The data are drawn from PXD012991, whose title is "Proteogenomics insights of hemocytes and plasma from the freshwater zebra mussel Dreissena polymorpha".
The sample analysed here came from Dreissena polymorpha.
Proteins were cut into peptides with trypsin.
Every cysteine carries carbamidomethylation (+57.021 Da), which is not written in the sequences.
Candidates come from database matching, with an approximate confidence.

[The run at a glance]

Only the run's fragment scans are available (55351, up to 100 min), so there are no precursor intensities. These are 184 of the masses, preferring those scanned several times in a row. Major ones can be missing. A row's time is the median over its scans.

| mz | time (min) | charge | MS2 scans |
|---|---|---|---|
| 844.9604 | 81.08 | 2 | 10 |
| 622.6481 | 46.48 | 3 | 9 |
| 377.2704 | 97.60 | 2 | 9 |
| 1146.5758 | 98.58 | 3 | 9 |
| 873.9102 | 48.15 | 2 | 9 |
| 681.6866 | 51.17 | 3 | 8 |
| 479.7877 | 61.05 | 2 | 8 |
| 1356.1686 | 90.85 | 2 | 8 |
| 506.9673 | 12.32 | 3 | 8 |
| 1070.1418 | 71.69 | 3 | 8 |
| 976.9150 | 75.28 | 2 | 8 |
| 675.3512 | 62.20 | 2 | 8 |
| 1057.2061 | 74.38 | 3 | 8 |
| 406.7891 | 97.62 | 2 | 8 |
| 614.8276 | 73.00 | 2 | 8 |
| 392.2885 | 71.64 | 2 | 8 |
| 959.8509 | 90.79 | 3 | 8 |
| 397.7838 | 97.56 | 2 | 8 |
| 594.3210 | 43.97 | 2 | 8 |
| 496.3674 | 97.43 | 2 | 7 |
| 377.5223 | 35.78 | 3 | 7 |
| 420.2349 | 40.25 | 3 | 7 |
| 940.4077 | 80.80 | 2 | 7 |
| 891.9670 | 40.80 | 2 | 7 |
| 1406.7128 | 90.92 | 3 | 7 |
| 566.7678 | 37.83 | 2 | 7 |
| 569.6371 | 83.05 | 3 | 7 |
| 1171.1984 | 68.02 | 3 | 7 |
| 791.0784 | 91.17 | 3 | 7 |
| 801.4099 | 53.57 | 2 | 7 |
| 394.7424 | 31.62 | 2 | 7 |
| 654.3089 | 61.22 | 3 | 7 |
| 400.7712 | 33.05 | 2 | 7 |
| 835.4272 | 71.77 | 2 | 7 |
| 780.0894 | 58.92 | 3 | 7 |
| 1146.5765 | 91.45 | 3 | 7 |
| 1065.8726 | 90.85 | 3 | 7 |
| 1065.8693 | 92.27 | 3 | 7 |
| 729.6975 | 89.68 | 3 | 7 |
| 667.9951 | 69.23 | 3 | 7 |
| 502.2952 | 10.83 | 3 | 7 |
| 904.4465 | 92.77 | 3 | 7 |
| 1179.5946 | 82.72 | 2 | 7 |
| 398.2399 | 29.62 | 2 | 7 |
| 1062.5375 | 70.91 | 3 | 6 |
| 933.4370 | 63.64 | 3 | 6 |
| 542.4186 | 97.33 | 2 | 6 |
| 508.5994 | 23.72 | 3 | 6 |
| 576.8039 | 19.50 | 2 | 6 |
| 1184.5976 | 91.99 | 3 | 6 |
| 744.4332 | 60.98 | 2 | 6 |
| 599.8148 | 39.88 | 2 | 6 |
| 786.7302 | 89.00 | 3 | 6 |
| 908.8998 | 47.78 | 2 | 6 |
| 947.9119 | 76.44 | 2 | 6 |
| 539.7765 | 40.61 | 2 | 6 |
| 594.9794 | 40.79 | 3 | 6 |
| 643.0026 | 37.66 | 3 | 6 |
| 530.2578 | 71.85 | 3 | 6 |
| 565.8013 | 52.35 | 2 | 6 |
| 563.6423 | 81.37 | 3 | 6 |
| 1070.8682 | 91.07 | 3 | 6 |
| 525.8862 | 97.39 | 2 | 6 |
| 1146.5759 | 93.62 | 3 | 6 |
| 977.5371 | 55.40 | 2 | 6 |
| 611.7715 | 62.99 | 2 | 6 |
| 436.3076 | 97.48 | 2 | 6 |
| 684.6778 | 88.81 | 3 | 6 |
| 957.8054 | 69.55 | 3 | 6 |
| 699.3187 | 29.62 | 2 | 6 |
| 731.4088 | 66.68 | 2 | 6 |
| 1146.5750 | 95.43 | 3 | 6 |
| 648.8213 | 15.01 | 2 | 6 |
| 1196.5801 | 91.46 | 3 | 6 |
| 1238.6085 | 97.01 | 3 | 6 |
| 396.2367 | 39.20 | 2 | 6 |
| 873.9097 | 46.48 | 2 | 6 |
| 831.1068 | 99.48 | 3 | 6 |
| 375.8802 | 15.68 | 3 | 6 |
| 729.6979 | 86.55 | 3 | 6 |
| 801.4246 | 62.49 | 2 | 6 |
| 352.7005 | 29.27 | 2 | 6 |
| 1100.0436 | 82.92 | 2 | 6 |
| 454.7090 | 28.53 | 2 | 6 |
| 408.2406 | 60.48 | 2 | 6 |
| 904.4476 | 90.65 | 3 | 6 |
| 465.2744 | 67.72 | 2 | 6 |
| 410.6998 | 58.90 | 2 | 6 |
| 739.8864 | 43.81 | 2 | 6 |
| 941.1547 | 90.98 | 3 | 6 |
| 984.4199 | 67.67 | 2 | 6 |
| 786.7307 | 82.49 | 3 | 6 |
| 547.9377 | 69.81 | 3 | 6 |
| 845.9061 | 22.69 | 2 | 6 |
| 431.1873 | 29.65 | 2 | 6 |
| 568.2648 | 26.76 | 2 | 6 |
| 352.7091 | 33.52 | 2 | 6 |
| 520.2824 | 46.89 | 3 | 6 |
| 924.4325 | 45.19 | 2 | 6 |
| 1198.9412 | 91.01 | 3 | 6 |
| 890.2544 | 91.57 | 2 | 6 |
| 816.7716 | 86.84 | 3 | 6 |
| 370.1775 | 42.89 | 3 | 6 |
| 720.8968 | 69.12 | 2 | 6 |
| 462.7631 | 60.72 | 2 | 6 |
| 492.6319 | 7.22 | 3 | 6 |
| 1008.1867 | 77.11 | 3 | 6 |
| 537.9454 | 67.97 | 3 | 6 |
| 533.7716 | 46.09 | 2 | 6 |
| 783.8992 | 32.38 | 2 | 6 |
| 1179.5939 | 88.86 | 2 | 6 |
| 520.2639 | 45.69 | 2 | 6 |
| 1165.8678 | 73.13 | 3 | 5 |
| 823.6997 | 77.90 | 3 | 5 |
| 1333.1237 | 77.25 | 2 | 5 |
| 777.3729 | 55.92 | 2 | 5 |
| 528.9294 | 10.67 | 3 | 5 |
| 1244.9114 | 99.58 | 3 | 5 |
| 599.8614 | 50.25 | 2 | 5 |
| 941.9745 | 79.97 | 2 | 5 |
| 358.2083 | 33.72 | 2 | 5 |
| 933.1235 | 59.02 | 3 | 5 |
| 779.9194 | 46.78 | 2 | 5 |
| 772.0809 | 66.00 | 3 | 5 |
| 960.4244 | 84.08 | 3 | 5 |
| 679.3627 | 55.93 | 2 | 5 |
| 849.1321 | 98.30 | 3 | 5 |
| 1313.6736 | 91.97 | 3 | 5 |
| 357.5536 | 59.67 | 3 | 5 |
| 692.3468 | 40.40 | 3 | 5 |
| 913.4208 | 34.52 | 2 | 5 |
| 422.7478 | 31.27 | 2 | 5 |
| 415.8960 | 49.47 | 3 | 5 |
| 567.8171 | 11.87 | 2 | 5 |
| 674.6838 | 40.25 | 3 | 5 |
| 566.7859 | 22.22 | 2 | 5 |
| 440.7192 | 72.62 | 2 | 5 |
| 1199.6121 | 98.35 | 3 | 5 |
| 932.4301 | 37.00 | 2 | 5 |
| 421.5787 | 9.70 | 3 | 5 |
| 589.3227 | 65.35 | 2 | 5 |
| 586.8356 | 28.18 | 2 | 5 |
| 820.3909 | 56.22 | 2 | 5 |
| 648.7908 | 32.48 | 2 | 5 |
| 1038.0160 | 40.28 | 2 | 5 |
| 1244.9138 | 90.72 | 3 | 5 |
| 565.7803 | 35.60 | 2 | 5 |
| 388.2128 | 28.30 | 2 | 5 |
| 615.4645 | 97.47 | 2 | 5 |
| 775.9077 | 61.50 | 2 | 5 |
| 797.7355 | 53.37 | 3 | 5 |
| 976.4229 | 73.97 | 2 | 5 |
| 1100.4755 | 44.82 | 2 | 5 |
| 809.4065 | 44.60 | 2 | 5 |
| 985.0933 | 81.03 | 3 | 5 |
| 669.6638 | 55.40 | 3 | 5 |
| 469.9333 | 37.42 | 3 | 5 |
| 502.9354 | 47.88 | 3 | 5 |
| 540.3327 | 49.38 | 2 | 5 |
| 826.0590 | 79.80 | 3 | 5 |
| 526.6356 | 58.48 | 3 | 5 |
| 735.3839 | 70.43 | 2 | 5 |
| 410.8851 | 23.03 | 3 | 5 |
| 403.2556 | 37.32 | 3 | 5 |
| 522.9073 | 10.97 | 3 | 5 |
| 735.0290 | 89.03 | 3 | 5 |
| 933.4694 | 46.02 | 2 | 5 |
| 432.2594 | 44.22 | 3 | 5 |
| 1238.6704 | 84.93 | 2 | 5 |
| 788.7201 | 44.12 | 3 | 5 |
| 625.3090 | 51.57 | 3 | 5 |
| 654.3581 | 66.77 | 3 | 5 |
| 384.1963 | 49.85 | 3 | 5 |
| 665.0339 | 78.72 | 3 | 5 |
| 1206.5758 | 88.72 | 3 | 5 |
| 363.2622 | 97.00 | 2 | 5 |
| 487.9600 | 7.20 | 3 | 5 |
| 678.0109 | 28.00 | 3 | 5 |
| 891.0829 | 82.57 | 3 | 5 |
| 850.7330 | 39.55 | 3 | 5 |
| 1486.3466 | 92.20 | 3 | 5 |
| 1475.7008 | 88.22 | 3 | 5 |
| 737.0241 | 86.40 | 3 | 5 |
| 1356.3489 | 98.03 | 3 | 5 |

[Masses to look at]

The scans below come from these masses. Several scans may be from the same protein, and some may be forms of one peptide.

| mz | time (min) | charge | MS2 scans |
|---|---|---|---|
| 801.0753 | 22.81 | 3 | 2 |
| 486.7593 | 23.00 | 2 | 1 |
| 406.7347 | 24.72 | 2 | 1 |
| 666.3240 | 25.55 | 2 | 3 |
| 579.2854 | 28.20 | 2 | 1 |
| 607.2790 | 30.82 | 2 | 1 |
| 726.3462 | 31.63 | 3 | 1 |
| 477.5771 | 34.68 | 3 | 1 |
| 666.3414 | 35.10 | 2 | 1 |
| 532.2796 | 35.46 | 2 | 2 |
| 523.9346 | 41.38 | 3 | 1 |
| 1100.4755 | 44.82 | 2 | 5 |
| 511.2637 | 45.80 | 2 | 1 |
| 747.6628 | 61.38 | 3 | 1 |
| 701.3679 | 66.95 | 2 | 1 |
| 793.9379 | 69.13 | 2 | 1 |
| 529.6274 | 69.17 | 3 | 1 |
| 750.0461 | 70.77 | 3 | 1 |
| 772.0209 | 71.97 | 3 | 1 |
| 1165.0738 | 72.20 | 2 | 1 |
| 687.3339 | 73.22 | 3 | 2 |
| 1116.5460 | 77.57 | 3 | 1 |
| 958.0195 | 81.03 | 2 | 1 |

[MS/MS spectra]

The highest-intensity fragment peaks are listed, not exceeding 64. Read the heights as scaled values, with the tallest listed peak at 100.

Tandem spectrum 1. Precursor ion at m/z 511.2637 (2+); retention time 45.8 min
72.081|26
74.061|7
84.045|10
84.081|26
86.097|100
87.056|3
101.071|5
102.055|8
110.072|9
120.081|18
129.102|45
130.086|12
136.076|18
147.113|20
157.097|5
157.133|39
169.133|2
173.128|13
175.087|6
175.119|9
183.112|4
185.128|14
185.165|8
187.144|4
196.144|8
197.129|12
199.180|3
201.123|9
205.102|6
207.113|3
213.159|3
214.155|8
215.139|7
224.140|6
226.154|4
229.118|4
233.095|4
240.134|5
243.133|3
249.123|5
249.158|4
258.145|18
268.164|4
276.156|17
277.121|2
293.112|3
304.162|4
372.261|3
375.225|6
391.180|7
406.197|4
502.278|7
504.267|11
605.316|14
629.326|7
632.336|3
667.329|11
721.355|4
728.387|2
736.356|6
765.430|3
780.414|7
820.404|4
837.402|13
Annotation:
Imm-T: 74.061
Imm-E-H2O: 84.045
Imm-K-NH3: 84.081
Imm-L/I: 86.097
Imm-E: 102.055
y1-H2O: 129.102
y1-NH3: 130.086
y1: 147.113
a2: 157.133
b2: 185.128
internal LT-CO: 187.144
internal LT-H2O: 197.129
internal LD-CO: 201.123
internal TM-CO: 205.102
internal LT: 215.139
internal LD: 229.118
internal TM: 233.095
y2-H2O: 258.145
b3-H2O: 268.164
y2: 276.156
y3: 391.180
y4: 504.267
y5: 605.316
y6: 736.356
y7: 837.402
Best match: ALTMTLDEK (prob. 99%)

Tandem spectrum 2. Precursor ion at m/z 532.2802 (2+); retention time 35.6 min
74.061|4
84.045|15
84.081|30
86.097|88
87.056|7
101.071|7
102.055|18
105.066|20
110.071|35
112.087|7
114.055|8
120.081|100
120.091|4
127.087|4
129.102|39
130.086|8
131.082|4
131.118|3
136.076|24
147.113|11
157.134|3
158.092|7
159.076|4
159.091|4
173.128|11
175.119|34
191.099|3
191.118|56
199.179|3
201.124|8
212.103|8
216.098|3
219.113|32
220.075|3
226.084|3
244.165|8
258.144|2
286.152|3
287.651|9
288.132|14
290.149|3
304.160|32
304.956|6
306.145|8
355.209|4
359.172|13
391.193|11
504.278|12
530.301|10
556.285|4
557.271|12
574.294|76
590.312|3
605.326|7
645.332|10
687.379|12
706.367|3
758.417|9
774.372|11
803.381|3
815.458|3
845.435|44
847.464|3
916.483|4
Annotation:
Imm-T: 74.061
Imm-L/I: 86.097
Imm-N: 87.056
Imm-R-NH3: 112.087
Imm-F: 120.081
internal AS-CO: 131.082
y1-NH3: 158.092
internal AS: 159.076
y1: 175.119
a2: 191.118
internal PN: 212.103
internal NT: 216.098
b2: 219.113
y5++: 287.651
b3-H2O: 288.132
b3: 306.145
b4-H2O: 359.172
y5-H2O: 556.285
y5-NH3: 557.271
y5: 574.294
y6: 687.379
y7: 758.417
y9: 916.483
Best match: FASAIPNTSR (prob. 99%)

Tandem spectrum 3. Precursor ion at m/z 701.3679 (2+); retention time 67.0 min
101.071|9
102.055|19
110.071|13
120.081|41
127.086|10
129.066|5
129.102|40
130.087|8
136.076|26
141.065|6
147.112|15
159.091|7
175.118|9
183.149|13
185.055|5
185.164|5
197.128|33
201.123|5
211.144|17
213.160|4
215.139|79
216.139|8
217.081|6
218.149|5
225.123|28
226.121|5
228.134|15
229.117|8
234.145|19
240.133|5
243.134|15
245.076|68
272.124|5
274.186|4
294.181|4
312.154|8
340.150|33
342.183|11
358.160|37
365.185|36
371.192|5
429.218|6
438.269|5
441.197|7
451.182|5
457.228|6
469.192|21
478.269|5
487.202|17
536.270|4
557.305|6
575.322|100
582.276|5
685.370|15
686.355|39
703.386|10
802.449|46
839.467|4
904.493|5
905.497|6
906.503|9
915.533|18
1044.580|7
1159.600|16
Annotation:
Imm-Q: 101.071
a1: 102.055
y1-H2O: 129.102
y1-NH3: 130.087
y1: 147.112
internal PI-CO: 183.149
internal IV-CO: 185.164
internal LD-CO: 201.123
internal PI: 211.144
internal IV: 213.160
a2: 215.139
internal DE-CO: 217.081
b2-H2O: 225.123
internal VQ: 228.134
internal LD: 229.117
y2: 234.145
b2: 243.134
internal DE: 245.076
b3-H2O: 340.150
internal PIM: 342.183
b3: 358.160
y3: 365.185
internal PIMS: 429.218
internal IVQP: 438.269
internal DEIV: 457.228
b4-H2O: 469.192
y4: 478.269
b4: 487.202
y5-H2O: 557.305
y5: 575.322
b5-H2O: 582.276
y6-H2O: 685.370
y6-NH3: 686.355
y6: 703.386
y7: 802.449
y8: 915.533
y9: 1044.580
y10: 1159.600
Best match: ELDEIVQPIMSK (prob. 99%)

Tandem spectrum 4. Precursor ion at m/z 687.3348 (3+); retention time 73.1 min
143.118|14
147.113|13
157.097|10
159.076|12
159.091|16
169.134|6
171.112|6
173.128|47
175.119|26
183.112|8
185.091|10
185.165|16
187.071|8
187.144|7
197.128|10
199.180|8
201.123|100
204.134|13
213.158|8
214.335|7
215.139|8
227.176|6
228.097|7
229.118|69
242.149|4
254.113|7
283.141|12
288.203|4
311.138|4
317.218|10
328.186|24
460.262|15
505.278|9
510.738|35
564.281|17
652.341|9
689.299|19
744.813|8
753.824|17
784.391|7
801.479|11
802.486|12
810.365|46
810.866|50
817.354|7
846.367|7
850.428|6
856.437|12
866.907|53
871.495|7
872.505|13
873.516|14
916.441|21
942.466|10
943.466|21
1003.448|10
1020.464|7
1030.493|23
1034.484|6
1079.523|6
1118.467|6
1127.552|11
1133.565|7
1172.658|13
Annotation:
Imm-W: 159.091
y1: 175.119
internal LV-CO: 185.165
internal IL-CO: 199.180
a2: 201.123
internal LV: 213.158
internal IL: 227.176
b2: 229.118
b3: 328.186
y3: 460.262
y7++: 510.738
y10++: 689.299
y11-H2O++: 744.813
y11++: 753.824
y12++: 810.365
y12++ 13C: 810.866
y6-NH3: 817.354
y13++: 866.907
y14++: 916.441
y7-NH3: 1003.448
y7: 1020.464
parent++: 1030.493
y8-NH3: 1118.467
Best match: DLVILENQDWMQDRER (prob. 99%)

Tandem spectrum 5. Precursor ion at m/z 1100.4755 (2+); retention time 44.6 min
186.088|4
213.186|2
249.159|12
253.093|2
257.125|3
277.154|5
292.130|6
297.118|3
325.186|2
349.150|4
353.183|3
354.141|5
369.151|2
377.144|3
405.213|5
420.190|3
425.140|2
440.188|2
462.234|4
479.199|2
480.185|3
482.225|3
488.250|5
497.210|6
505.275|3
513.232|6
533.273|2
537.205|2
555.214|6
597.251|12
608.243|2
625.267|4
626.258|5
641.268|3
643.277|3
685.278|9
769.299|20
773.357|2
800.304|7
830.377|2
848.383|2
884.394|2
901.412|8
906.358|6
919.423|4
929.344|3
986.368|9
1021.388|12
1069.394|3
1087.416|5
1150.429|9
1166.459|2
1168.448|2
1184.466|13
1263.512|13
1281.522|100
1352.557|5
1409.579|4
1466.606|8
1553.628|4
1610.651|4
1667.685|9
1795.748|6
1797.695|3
Annotation:
internal QG: 186.088
a2: 249.159
internal DH: 253.093
internal QGA: 257.125
b2: 277.154
internal YQ: 292.130
internal YQG: 349.150
internal PPTG: 353.183
b3: 405.213
internal YQGA: 420.190
internal DGDH: 425.140
b4: 462.234
internal PPTGE: 482.225
a5: 505.275
y4: 513.232
b5: 533.273
internal PPTGED: 597.251
y12++: 641.268
y6: 685.278
b9-H2O: 773.357
y7: 800.304
b10-H2O: 830.377
b10: 848.383
b11-H2O: 901.412
b11: 919.423
y8: 929.344
y9: 986.368
y10-H2O: 1069.394
y10: 1087.416
y11-H2O: 1166.459
y11: 1184.466
y12-H2O: 1263.512
y12: 1281.522
y13: 1352.557
y14: 1409.579
y15: 1466.606
y16: 1553.628
y17: 1610.651
y18: 1667.685
y20: 1795.748
Best match: LYQGAGGSGGAPPTGEDGDHDEL (prob. 99%)

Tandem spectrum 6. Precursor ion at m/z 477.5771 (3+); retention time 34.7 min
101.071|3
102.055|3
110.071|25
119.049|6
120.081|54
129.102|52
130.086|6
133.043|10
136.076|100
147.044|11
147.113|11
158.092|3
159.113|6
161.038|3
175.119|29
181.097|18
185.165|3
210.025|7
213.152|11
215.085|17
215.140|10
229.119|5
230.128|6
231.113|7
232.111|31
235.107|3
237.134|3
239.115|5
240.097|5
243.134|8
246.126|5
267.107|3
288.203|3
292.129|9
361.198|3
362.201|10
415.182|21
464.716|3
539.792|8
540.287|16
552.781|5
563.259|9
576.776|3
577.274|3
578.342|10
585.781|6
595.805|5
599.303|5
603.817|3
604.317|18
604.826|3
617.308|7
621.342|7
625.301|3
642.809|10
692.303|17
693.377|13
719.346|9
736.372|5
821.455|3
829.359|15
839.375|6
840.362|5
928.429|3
Annotation:
Imm-Q: 101.071
Imm-F: 120.081
Imm-Y: 136.076
y1-NH3: 158.092
y1: 175.119
b2: 292.129
y4-NH3: 604.317
y4: 621.342
y5-NH3: 719.346
y5: 736.372
Best match: YQQFKDFQK(carb)R (prob. 30%); alternatively another sequence or form (prob. 70%)

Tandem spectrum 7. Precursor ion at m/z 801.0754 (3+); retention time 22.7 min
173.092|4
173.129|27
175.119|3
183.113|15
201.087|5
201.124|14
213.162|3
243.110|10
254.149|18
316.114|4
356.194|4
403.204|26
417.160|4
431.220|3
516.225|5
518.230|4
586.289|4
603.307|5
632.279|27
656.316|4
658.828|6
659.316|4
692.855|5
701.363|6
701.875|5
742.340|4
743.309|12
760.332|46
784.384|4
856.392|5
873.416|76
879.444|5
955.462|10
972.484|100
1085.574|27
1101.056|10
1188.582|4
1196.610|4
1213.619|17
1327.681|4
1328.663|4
Annotation:
internal TA: 173.092
a2: 173.129
y1: 175.119
b2-H2O: 183.113
internal AE: 201.087
b2: 201.124
internal NQ: 243.110
b3-H2O: 254.149
internal AED: 316.114
internal NQI: 356.194
y3: 403.204
internal TAED: 417.160
b5: 516.225
y4: 518.230
b12-NH3++: 586.289
y5: 632.279
b13++: 658.828
y6-NH3: 743.309
y6: 760.332
b8-H2O: 784.384
y7-NH3: 856.392
y7: 873.416
y16++: 879.444
y8-NH3: 955.462
y8: 972.484
y9: 1085.574
y20++: 1101.056
b12: 1188.582
y10-NH3: 1196.610
y10: 1213.619
y11: 1327.681
Best match: VTAEDKGTGSKNQIVIQNDNNR (prob. 99%)

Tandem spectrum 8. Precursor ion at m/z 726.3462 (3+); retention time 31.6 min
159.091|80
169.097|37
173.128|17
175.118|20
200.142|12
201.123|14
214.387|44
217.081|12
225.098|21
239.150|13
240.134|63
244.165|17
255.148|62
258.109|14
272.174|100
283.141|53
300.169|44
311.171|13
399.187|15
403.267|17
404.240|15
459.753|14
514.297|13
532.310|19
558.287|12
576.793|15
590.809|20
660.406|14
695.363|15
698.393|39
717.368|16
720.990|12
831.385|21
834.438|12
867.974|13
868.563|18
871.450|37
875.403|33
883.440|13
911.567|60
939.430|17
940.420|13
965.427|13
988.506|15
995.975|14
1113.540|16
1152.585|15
Annotation:
Imm-W: 159.091
internal ADA: 258.109
a2: 272.174
b2: 300.169
y3: 403.267
y6++: 404.240
y7-H2O++: 459.753
y4-H2O: 514.297
y4: 532.310
y9++: 576.793
y5: 660.406
y14++: 831.385
y16++: 939.430
y17++: 995.975
y9: 1152.585
Best match: WLESHADADTDEFKEQKK (prob. 90%)

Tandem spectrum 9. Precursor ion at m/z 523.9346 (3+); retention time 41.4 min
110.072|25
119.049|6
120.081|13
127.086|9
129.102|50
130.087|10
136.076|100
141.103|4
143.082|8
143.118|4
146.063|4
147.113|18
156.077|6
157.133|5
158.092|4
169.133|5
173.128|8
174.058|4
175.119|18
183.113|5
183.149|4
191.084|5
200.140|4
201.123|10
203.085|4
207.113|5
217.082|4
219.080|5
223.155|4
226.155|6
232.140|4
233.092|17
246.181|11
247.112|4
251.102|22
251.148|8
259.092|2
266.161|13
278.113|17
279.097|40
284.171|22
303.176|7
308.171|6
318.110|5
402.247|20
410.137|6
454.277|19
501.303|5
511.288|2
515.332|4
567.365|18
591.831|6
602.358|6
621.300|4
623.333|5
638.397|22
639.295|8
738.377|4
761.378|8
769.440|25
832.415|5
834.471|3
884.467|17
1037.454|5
Annotation:
Imm-H: 110.072
y1-NH3: 158.092
y1: 175.119
a2: 223.155
y2: 232.140
b2: 251.148
y3: 303.176
b3: 308.171
y4: 402.247
y5: 515.332
y6: 602.358
b6-H2O: 621.300
b7: 738.377
y8: 832.415
b10-H2O: 1037.454
Best match: HLGTTEVDDSIVAGR (prob. 99%)

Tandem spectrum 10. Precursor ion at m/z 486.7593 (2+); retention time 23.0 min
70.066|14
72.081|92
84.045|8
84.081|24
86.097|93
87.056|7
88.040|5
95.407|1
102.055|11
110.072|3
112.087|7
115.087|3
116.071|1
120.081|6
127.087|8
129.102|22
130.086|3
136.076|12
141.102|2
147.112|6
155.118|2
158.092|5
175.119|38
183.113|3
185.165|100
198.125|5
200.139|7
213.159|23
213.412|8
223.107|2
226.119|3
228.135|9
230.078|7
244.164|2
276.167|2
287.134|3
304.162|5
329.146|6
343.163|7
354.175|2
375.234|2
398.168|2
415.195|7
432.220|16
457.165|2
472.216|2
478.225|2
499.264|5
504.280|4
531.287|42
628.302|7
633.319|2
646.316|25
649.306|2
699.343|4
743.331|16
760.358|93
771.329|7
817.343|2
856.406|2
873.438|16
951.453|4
Annotation:
Imm-V: 72.081
Imm-E-H2O: 84.045
Imm-L/I: 86.097
Imm-N: 87.056
Imm-D: 88.040
Imm-E: 102.055
Imm-R-NH3: 112.087
y1-NH3: 158.092
y1: 175.119
a2: 185.165
internal LN-CO: 200.139
b2: 213.159
internal LN: 228.135
internal ND: 230.078
y2-NH3: 287.134
y2: 304.162
internal NDV: 329.146
internal LND: 343.163
y3-NH3: 415.195
y3: 432.220
y4: 531.287
y5-H2O: 628.302
y5: 646.316
y6-NH3: 743.331
y6: 760.358
y7: 873.438
Best match: VLNDVQER (prob. 99%)
Likely interfering peptide: RQVDEAEEEVTR (3+), giving y2 276.167, y3 375.234, b4 499.264, y4 504.280, y5 633.319, b6 699.343

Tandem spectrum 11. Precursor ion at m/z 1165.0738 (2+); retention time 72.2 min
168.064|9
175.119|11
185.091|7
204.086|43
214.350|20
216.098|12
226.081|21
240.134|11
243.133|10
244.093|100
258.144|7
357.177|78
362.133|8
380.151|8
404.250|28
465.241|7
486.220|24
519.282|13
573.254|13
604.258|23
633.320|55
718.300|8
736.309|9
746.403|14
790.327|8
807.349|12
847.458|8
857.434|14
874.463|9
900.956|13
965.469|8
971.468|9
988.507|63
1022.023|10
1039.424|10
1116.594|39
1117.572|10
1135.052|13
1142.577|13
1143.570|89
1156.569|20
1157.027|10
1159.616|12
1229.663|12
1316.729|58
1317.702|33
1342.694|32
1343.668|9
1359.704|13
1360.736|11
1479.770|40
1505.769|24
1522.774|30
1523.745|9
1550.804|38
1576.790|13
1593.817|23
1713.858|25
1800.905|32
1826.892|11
Annotation:
a2: 216.098
b2-H2O: 226.081
internal EL: 243.133
b2: 244.093
y2-H2O: 258.144
b3: 357.177
y3: 404.250
b4: 486.220
y4: 519.282
b5: 573.254
y5: 633.320
b6-H2O: 718.300
b6: 736.309
y6: 746.403
b7-NH3: 790.327
b7: 807.349
y7-NH3: 857.434
y7: 874.463
y8-NH3: 971.468
y8: 988.507
b9-H2O: 1039.424
y9-NH3: 1142.577
parent-NH3++: 1156.569
y9: 1159.616
y11-NH3: 1342.694
y11: 1359.704
y12-NH3: 1505.769
y12: 1522.774
y13-NH3: 1576.790
y13: 1593.817
y15-NH3: 1826.892
Best match: NELESYAYSLK(carb)NQINDKEK (prob. 90%)

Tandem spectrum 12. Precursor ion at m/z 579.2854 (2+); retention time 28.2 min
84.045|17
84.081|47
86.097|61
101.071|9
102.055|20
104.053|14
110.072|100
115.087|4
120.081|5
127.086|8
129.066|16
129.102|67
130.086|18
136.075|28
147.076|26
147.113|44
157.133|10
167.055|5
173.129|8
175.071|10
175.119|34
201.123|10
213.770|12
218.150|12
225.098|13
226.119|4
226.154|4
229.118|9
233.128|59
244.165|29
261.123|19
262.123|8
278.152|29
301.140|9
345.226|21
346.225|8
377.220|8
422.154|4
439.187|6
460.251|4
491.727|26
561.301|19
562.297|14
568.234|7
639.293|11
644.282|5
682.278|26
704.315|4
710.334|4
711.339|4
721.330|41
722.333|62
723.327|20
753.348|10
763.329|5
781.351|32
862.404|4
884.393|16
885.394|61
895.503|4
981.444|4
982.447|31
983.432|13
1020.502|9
Annotation:
Imm-E-H2O: 84.045
Imm-K-NH3: 84.081
Imm-E: 102.055
Imm-M: 104.053
Imm-H: 110.072
y1-H2O: 129.102
y1-NH3: 130.086
y1: 147.113
b2: 225.098
y2-NH3: 261.123
y2: 278.152
y3: 377.220
b4: 439.187
b5: 568.234
b6: 682.278
a7: 753.348
b7-H2O: 763.329
b7: 781.351
b8-H2O: 862.404
y9: 1020.502
Best match: HSDVENVVMK (prob. 99%)
Likely interfering peptide: SSPYCTDVAR (2+), giving b2 175.071, y1 175.119, y3 345.226, y4 460.251, y5 561.301, y6 721.330, y7 884.393, y8 981.444

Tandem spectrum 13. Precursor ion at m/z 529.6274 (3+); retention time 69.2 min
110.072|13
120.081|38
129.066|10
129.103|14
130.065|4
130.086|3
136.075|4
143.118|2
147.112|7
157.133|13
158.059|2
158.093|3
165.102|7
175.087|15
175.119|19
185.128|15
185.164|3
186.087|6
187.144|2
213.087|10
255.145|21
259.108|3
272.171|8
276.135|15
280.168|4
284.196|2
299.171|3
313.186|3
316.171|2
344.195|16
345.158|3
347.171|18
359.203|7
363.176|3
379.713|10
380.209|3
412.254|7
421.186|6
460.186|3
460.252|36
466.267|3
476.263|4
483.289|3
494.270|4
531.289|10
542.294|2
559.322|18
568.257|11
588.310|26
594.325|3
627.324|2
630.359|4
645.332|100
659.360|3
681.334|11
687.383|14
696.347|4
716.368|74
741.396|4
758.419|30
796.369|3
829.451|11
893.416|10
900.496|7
Annotation:
Imm-F: 120.081
internal AG: 129.066
internal AL-CO: 157.133
y1-NH3: 158.093
y1: 175.119
internal AL: 185.128
internal AGG: 186.087
y2-NH3: 255.145
b2-NH3: 259.108
y2: 272.171
b2: 276.135
internal ALV: 284.196
internal VQA: 299.171
internal QAL: 313.186
b3: 347.171
y3: 359.203
internal QALV: 412.254
b4: 460.252
y5: 531.289
b5-NH3: 542.294
b5: 559.322
y6: 588.310
y7-H2O: 627.324
y7: 645.332
b6: 687.383
y8: 716.368
b7-NH3: 741.396
b7: 758.419
y9: 829.451
y10: 900.496
Best match: FQALVQALAGGATSPR (prob. 99%)

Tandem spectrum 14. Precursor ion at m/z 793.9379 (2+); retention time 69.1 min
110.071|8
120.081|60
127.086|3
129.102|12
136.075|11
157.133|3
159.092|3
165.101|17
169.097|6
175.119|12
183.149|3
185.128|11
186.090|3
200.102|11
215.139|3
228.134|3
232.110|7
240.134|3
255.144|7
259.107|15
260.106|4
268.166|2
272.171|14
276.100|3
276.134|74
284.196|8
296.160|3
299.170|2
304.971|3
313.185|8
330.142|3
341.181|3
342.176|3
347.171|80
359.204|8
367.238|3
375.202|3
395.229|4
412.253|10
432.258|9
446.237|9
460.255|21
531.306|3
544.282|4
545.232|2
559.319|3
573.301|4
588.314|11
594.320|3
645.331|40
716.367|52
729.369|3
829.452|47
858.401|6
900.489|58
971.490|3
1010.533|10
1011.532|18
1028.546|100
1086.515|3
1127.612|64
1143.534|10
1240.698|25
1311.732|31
The same neutral mass as scan 13, at another charge and at about the same time. Recurring here: that scan's y1, y2, y3, y6, y7, y8, y9 and y10.
Annotation:
Imm-F: 120.081
internal AL-CO: 157.133
y1: 175.119
internal AL: 185.128
internal QA: 200.102
internal VQ: 228.134
y2-NH3: 255.144
b2-NH3: 259.107
y2: 272.171
b2: 276.134
internal ALV: 284.196
internal VQA: 299.170
internal QAL: 313.185
b3-NH3: 330.142
y3-NH3: 342.176
b3: 347.171
y3: 359.204
internal QALV: 412.253
a4: 432.258
b4: 460.255
b5: 559.319
y6: 588.314
y7: 645.331
y8: 716.367
y9: 829.452
y10: 900.489
y11-H2O: 1010.533
y11: 1028.546
b12: 1127.612
y13: 1240.698
y14: 1311.732
Best match: FQALVQALAGGATSPR (prob. 99%)

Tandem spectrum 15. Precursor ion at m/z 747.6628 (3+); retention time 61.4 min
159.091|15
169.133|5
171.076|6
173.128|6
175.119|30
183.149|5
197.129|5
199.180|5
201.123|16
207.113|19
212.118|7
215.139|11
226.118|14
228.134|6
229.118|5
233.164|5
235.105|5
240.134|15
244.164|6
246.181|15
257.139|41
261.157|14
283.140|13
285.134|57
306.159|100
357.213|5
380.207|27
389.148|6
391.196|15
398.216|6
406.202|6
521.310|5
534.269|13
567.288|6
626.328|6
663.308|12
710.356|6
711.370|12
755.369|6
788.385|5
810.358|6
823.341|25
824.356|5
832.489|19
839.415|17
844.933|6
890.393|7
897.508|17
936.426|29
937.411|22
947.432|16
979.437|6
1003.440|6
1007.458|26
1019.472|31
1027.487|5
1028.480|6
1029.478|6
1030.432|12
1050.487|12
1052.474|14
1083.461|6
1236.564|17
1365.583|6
Annotation:
y1: 175.119
internal LD-CO: 201.123
internal LD: 229.118
a2: 257.139
b2: 285.134
y2: 306.159
b3-H2O: 380.207
b3: 398.216
y4: 534.269
b5: 626.328
y5: 663.308
b6: 755.369
y6: 823.341
y7: 936.426
b8: 1030.432
y8: 1083.461
Best match: HFILDECDKM(ox)LCELDMR (prob. 99%)

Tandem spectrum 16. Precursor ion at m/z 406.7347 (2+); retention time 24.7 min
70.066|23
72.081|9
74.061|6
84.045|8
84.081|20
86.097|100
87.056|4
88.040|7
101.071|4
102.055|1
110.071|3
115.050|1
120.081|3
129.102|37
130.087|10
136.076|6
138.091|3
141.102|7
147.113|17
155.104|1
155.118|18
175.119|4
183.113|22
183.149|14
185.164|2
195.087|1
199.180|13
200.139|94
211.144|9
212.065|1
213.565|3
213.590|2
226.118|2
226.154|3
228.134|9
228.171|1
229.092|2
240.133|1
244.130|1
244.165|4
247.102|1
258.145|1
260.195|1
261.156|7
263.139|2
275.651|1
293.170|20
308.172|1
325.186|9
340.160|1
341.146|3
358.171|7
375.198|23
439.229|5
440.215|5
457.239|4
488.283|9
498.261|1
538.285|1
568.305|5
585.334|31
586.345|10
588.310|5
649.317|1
Annotation:
Imm-P: 70.066
Imm-K-NH3: 84.081
Imm-L/I: 86.097
a1: 87.056
y1-H2O: 129.102
y1-NH3: 130.087
y1: 147.113
internal LP-CO: 183.149
a2: 200.139
internal LP: 211.144
b2: 228.134
internal NN: 229.092
y2-NH3: 244.130
y2: 261.156
y5++: 293.170
b3: 325.186
y3-NH3: 358.171
y3: 375.198
internal PINN: 439.229
y4: 488.283
y5-NH3: 568.305
y5: 585.334
Best match: NLPINNK (prob. 99%)

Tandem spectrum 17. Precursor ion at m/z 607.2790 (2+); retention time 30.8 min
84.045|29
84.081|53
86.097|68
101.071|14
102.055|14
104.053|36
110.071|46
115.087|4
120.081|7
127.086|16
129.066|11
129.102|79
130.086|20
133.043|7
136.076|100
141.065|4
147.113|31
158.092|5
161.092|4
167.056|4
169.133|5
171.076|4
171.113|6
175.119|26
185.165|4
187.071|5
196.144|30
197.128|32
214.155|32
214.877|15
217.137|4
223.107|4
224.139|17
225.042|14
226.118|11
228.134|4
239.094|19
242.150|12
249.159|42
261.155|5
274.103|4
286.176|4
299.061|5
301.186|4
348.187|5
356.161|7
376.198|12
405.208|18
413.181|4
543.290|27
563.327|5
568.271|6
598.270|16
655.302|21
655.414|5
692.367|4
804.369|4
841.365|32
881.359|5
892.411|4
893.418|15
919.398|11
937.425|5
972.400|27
Annotation:
Imm-E-H2O: 84.045
Imm-K-NH3: 84.081
Imm-L/I: 86.097
a1: 101.071
Imm-E: 102.055
Imm-M: 104.053
y1-H2O: 129.102
y1-NH3: 130.086
Imm-Y: 136.076
y1: 147.113
internal GE: 187.071
a2: 214.155
b2-H2O: 224.139
b2: 242.150
y2: 261.155
internal GES: 274.103
y3: 348.187
b3-NH3: 356.161
y4: 405.208
b4-NH3: 413.181
y5: 568.271
parent-H2O++: 598.270
y6: 655.302
y8: 841.365
y9: 972.400
Best match: QLMGESYGSNK (prob. 99%)

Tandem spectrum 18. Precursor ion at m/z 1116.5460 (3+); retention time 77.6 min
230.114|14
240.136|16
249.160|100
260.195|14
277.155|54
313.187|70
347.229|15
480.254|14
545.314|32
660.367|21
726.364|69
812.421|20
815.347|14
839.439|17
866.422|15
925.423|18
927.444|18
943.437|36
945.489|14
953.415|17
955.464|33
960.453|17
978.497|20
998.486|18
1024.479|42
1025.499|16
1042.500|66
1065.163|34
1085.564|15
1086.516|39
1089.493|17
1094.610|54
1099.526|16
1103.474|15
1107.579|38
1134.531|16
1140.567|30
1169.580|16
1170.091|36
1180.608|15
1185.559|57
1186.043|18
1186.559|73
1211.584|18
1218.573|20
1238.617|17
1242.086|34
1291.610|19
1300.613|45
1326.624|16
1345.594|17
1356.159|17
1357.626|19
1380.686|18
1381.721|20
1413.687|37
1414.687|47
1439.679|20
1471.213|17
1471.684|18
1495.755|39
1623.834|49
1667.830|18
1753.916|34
Annotation:
a2: 249.160
y2: 260.195
b2: 277.155
y3: 347.229
y6: 726.364
y7: 839.439
y19++: 1185.559
y20++: 1242.086
y21++: 1291.610
b22-NH3++: 1345.594
y22++: 1356.159
y12: 1495.755
Best match: LYETQEVLCMSQRPDDQLNWISYESIK with an M+2 precursor (prob. 85%); alternatively another sequence or form (prob. 15%)

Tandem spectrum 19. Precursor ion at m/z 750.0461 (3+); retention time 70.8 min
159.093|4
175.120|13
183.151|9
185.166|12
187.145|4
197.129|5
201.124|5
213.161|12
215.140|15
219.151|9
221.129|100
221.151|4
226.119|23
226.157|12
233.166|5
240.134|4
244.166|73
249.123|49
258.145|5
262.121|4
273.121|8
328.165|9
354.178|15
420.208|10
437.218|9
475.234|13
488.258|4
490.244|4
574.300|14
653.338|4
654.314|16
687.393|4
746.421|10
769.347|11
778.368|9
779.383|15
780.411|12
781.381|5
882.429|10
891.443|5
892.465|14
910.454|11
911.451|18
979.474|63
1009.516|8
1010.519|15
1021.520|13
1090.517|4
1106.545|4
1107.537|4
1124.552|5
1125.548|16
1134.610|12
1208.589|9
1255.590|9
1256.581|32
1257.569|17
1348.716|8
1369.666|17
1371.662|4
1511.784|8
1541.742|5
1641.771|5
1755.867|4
Annotation:
a2: 221.129
y2-H2O: 226.157
y2: 244.166
b2: 249.123
internal SGQ: 273.121
y6: 779.383
y7: 892.465
y8: 1021.520
y9: 1134.610
b11-NH3: 1208.589
y11: 1348.716
y12: 1511.784
Best match: TFITSGQYDVIEIEKYDPK with an M+2 precursor (prob. 85%); alternatively another sequence or form (prob. 15%)

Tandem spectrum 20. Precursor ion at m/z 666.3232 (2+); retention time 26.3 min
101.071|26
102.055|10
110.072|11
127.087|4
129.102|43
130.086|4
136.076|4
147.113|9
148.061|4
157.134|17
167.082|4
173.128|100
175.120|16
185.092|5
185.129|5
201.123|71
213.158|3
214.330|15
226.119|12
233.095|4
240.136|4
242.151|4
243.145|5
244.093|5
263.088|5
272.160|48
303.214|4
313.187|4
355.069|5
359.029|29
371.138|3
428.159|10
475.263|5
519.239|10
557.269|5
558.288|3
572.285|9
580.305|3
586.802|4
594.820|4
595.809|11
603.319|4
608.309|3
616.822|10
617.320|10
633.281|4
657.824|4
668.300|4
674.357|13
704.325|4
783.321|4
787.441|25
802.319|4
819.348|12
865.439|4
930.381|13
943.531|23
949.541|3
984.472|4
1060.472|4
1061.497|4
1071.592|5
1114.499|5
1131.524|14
Annotation:
Imm-Q: 101.071
Imm-E: 102.055
y1: 148.061
internal AL-CO: 157.134
a2: 173.128
internal AL: 185.129
b2: 201.123
internal LQ: 242.151
internal NK: 243.145
internal QD: 244.093
y2: 263.088
b3: 272.160
internal ALQ: 313.187
y4: 519.239
y10-H2O++: 557.269
y5: 633.281
y6: 704.325
y7-NH3: 802.319
y7: 819.348
y8-NH3: 930.381
y10-NH3: 1114.499
y10: 1131.524
Best match: TVALQDANKQDE (prob. 99%)

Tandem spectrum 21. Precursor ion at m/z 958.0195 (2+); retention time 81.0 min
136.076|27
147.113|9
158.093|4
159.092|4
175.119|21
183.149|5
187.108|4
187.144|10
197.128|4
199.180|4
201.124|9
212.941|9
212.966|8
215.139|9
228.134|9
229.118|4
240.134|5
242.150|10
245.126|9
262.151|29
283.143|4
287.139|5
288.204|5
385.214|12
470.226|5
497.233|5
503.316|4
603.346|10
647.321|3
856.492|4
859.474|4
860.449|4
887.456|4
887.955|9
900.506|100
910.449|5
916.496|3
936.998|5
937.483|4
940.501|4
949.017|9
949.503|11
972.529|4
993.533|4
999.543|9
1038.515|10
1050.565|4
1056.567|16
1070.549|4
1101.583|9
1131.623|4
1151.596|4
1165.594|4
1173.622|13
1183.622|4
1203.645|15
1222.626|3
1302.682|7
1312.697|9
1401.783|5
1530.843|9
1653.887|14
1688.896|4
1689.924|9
Annotation:
y1-NH3: 158.093
y1: 175.119
a2: 201.124
b2: 229.118
y2-NH3: 245.126
y2: 262.151
b3: 385.214
b4-NH3: 497.233
y5: 603.346
b7: 859.474
y16++: 900.506
b8: 916.496
parent-H2O++: 949.017
parent-NH3++: 949.503
y9: 999.543
y10: 1056.567
b10: 1070.549
y11: 1203.645
y12: 1302.682
b12: 1312.697
y13: 1401.783
y14: 1530.843
b15: 1653.887
Best match: DLREVVFGPGIELVESR (prob. 99%)

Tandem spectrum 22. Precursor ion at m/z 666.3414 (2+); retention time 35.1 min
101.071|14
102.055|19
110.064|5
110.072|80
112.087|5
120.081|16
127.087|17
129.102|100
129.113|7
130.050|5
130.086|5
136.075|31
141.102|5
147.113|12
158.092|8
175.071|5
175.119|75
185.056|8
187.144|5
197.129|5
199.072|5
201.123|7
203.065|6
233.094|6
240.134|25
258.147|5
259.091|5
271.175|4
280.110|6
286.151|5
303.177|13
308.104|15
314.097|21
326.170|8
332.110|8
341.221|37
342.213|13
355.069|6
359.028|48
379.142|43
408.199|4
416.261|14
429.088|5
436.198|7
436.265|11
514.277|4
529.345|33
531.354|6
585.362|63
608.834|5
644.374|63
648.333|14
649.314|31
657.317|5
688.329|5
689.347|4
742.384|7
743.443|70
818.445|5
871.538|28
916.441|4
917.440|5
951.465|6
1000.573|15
Annotation:
Imm-Q: 101.071
Imm-E: 102.055
Imm-R-NH3: 112.087
Imm-R: 129.113
y1-NH3: 158.092
a2: 175.071
y1: 175.119
b2-H2O: 185.056
b2: 203.065
y2-NH3: 286.151
y2: 303.177
b3-H2O: 314.097
b3: 332.110
y3: 416.261
y7++: 436.265
y4: 529.345
y10++: 608.834
y5: 644.374
y6: 743.443
y7: 871.538
b8: 916.441
b8 13C: 917.440
y8: 1000.573
Best match: DSEEKVDIIQR (prob. 99%)

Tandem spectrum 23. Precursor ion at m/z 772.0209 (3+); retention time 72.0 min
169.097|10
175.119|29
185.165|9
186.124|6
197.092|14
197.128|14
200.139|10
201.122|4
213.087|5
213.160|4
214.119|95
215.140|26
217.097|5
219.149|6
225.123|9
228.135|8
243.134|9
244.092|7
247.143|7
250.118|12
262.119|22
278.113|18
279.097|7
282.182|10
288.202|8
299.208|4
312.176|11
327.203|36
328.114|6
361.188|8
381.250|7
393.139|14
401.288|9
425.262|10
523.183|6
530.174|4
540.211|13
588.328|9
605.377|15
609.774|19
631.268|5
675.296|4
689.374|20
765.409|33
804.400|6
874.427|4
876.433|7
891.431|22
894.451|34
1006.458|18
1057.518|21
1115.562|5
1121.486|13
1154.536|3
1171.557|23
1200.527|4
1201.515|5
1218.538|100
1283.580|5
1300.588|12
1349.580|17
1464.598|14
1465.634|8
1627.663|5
Annotation:
y1: 175.119
internal IV-CO: 185.165
a2: 186.124
b2-NH3: 197.092
internal NI-CO: 200.139
internal PD: 213.087
internal IV: 213.160
b2: 214.119
internal VF-CO: 219.149
internal NI: 228.135
internal VF: 247.143
internal NY-CO: 250.118
internal FN: 262.119
internal NY: 278.113
internal YD: 279.097
a3: 299.208
y2: 312.176
b3: 327.203
internal PDD: 328.114
internal VFN: 361.188
internal NYD: 393.139
y3: 425.262
internal PDDSD: 530.174
internal FNYD: 540.211
y4: 588.328
y10++: 609.774
y11++: 675.296
y5: 689.374
y6: 804.400
y7: 891.431
y8: 1006.458
y9: 1121.486
y10-H2O: 1200.527
y10-NH3: 1201.515
y10: 1218.538
y11: 1349.580
y12: 1464.598
y13: 1627.663
Best match: VNIVFNYDMPDDSDTYLHR (prob. 99%)

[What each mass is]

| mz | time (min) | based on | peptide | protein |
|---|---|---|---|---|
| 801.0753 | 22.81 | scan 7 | VTAEDKGTGSKNQIVIQNDNNR | Uncharacterized protein (A0A9D4FP92) |
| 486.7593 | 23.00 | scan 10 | VLNDVQER | RNA helicase (A0A9D4J747) |
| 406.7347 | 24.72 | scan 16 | NLPINNK | glutathione transferase (A0A9D4MI44) |
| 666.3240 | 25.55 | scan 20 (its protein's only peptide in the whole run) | TVALQDANKQDE | Uncharacterized protein (A0A9D3YP76) (rests on one peptide) |
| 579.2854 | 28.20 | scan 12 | HSDVENVVMK | DRBM domain-containing protein (A0A9D4J1Q6) |
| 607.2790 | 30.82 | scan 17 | QLMGESYGSNK | DRBM domain-containing protein (A0A9D4J1Q6) |
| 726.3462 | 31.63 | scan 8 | WLESHADADTDEFKEQKK | Uncharacterized protein (A0A9D4FP92) |
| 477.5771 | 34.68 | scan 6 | YQQFKDFQK(carb)R (only a guess) | RNA helicase (A0A9D4J747), if the peptide is right |
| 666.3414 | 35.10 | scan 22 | DSEEKVDIIQR | Dynein associated protein domain-containing protein (A0A9D4LER7) |
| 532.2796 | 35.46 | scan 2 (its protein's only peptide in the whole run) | FASAIPNTSR | MAGUK p55 subfamily member 6 (A0A9D4DQ46) (rests on one peptide) |
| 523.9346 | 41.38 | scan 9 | HLGTTEVDDSIVAGR | Uncharacterized protein (A0A9D4C7M1) |
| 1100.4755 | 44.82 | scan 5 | LYQGAGGSGGAPPTGEDGDHDEL | Uncharacterized protein (A0A9D4FP92) |
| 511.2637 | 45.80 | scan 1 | ALTMTLDEK | DRBM domain-containing protein (A0A9D4J1Q6) |
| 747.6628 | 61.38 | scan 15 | HFILDECDKM(ox)LCELDMR | RNA helicase (A0A9D4J747) |
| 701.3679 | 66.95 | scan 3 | ELDEIVQPIMSK | Uncharacterized protein (A0A9D4FP92) |
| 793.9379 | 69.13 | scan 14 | FQALVQALAGGATSPR | DRBM domain-containing protein (A0A9D4J1Q6) |
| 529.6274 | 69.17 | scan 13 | FQALVQALAGGATSPR | DRBM domain-containing protein (A0A9D4J1Q6) |
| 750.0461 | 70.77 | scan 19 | TFITSGQYDVIEIEKYDPK with an M+2 precursor | Uncharacterized protein (A0A9D4C7M1) |
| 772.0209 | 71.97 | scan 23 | VNIVFNYDMPDDSDTYLHR | RNA helicase (A0A9D4J747) |
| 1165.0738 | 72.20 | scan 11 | NELESYAYSLK(carb)NQINDKEK | Uncharacterized protein (A0A9D4FP92) |
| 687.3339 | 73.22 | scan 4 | DLVILENQDWMQDRER | DRBM domain-containing protein (A0A9D4J1Q6) |
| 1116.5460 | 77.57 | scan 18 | LYETQEVLCMSQRPDDQLNWISYESIK with an M+2 precursor | DRBM domain-containing protein (A0A9D4J1Q6) |
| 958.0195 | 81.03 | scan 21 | DLREVVFGPGIELVESR | DRBM domain-containing protein (A0A9D4J1Q6) |

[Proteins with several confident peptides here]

- Scans 1, 4, 12, 13, 14, 17, 18 and 21: 7 peptides of DRBM domain-containing protein (DPMN_146025, A0A9D4J1Q6). These scans cover residues 500-515, 645-660, 697-707, 722-748, 782-790, 796-812 and 872-881 of its 898 residues.
- Scans 3, 5, 7, 8 and 11: 5 peptides of Uncharacterized protein (DPMN_156142, A0A9D4FP92). These scans cover residues 571-592, 623-641 and 664-716 of its 716 residues.
- Scans 9 and 19: 2 peptides of Uncharacterized protein (DPMN_061774, A0A9D4C7M1). These scans cover residues 433-451 and 643-657 of its 833 residues.
- Scans 10, 15 and 23: 3 peptides of RNA helicase (DPMN_152144, A0A9D4J747). These scans cover residues 239-255, 403-421 and 446-453 of its 474 residues. Scan 6 may belong here too.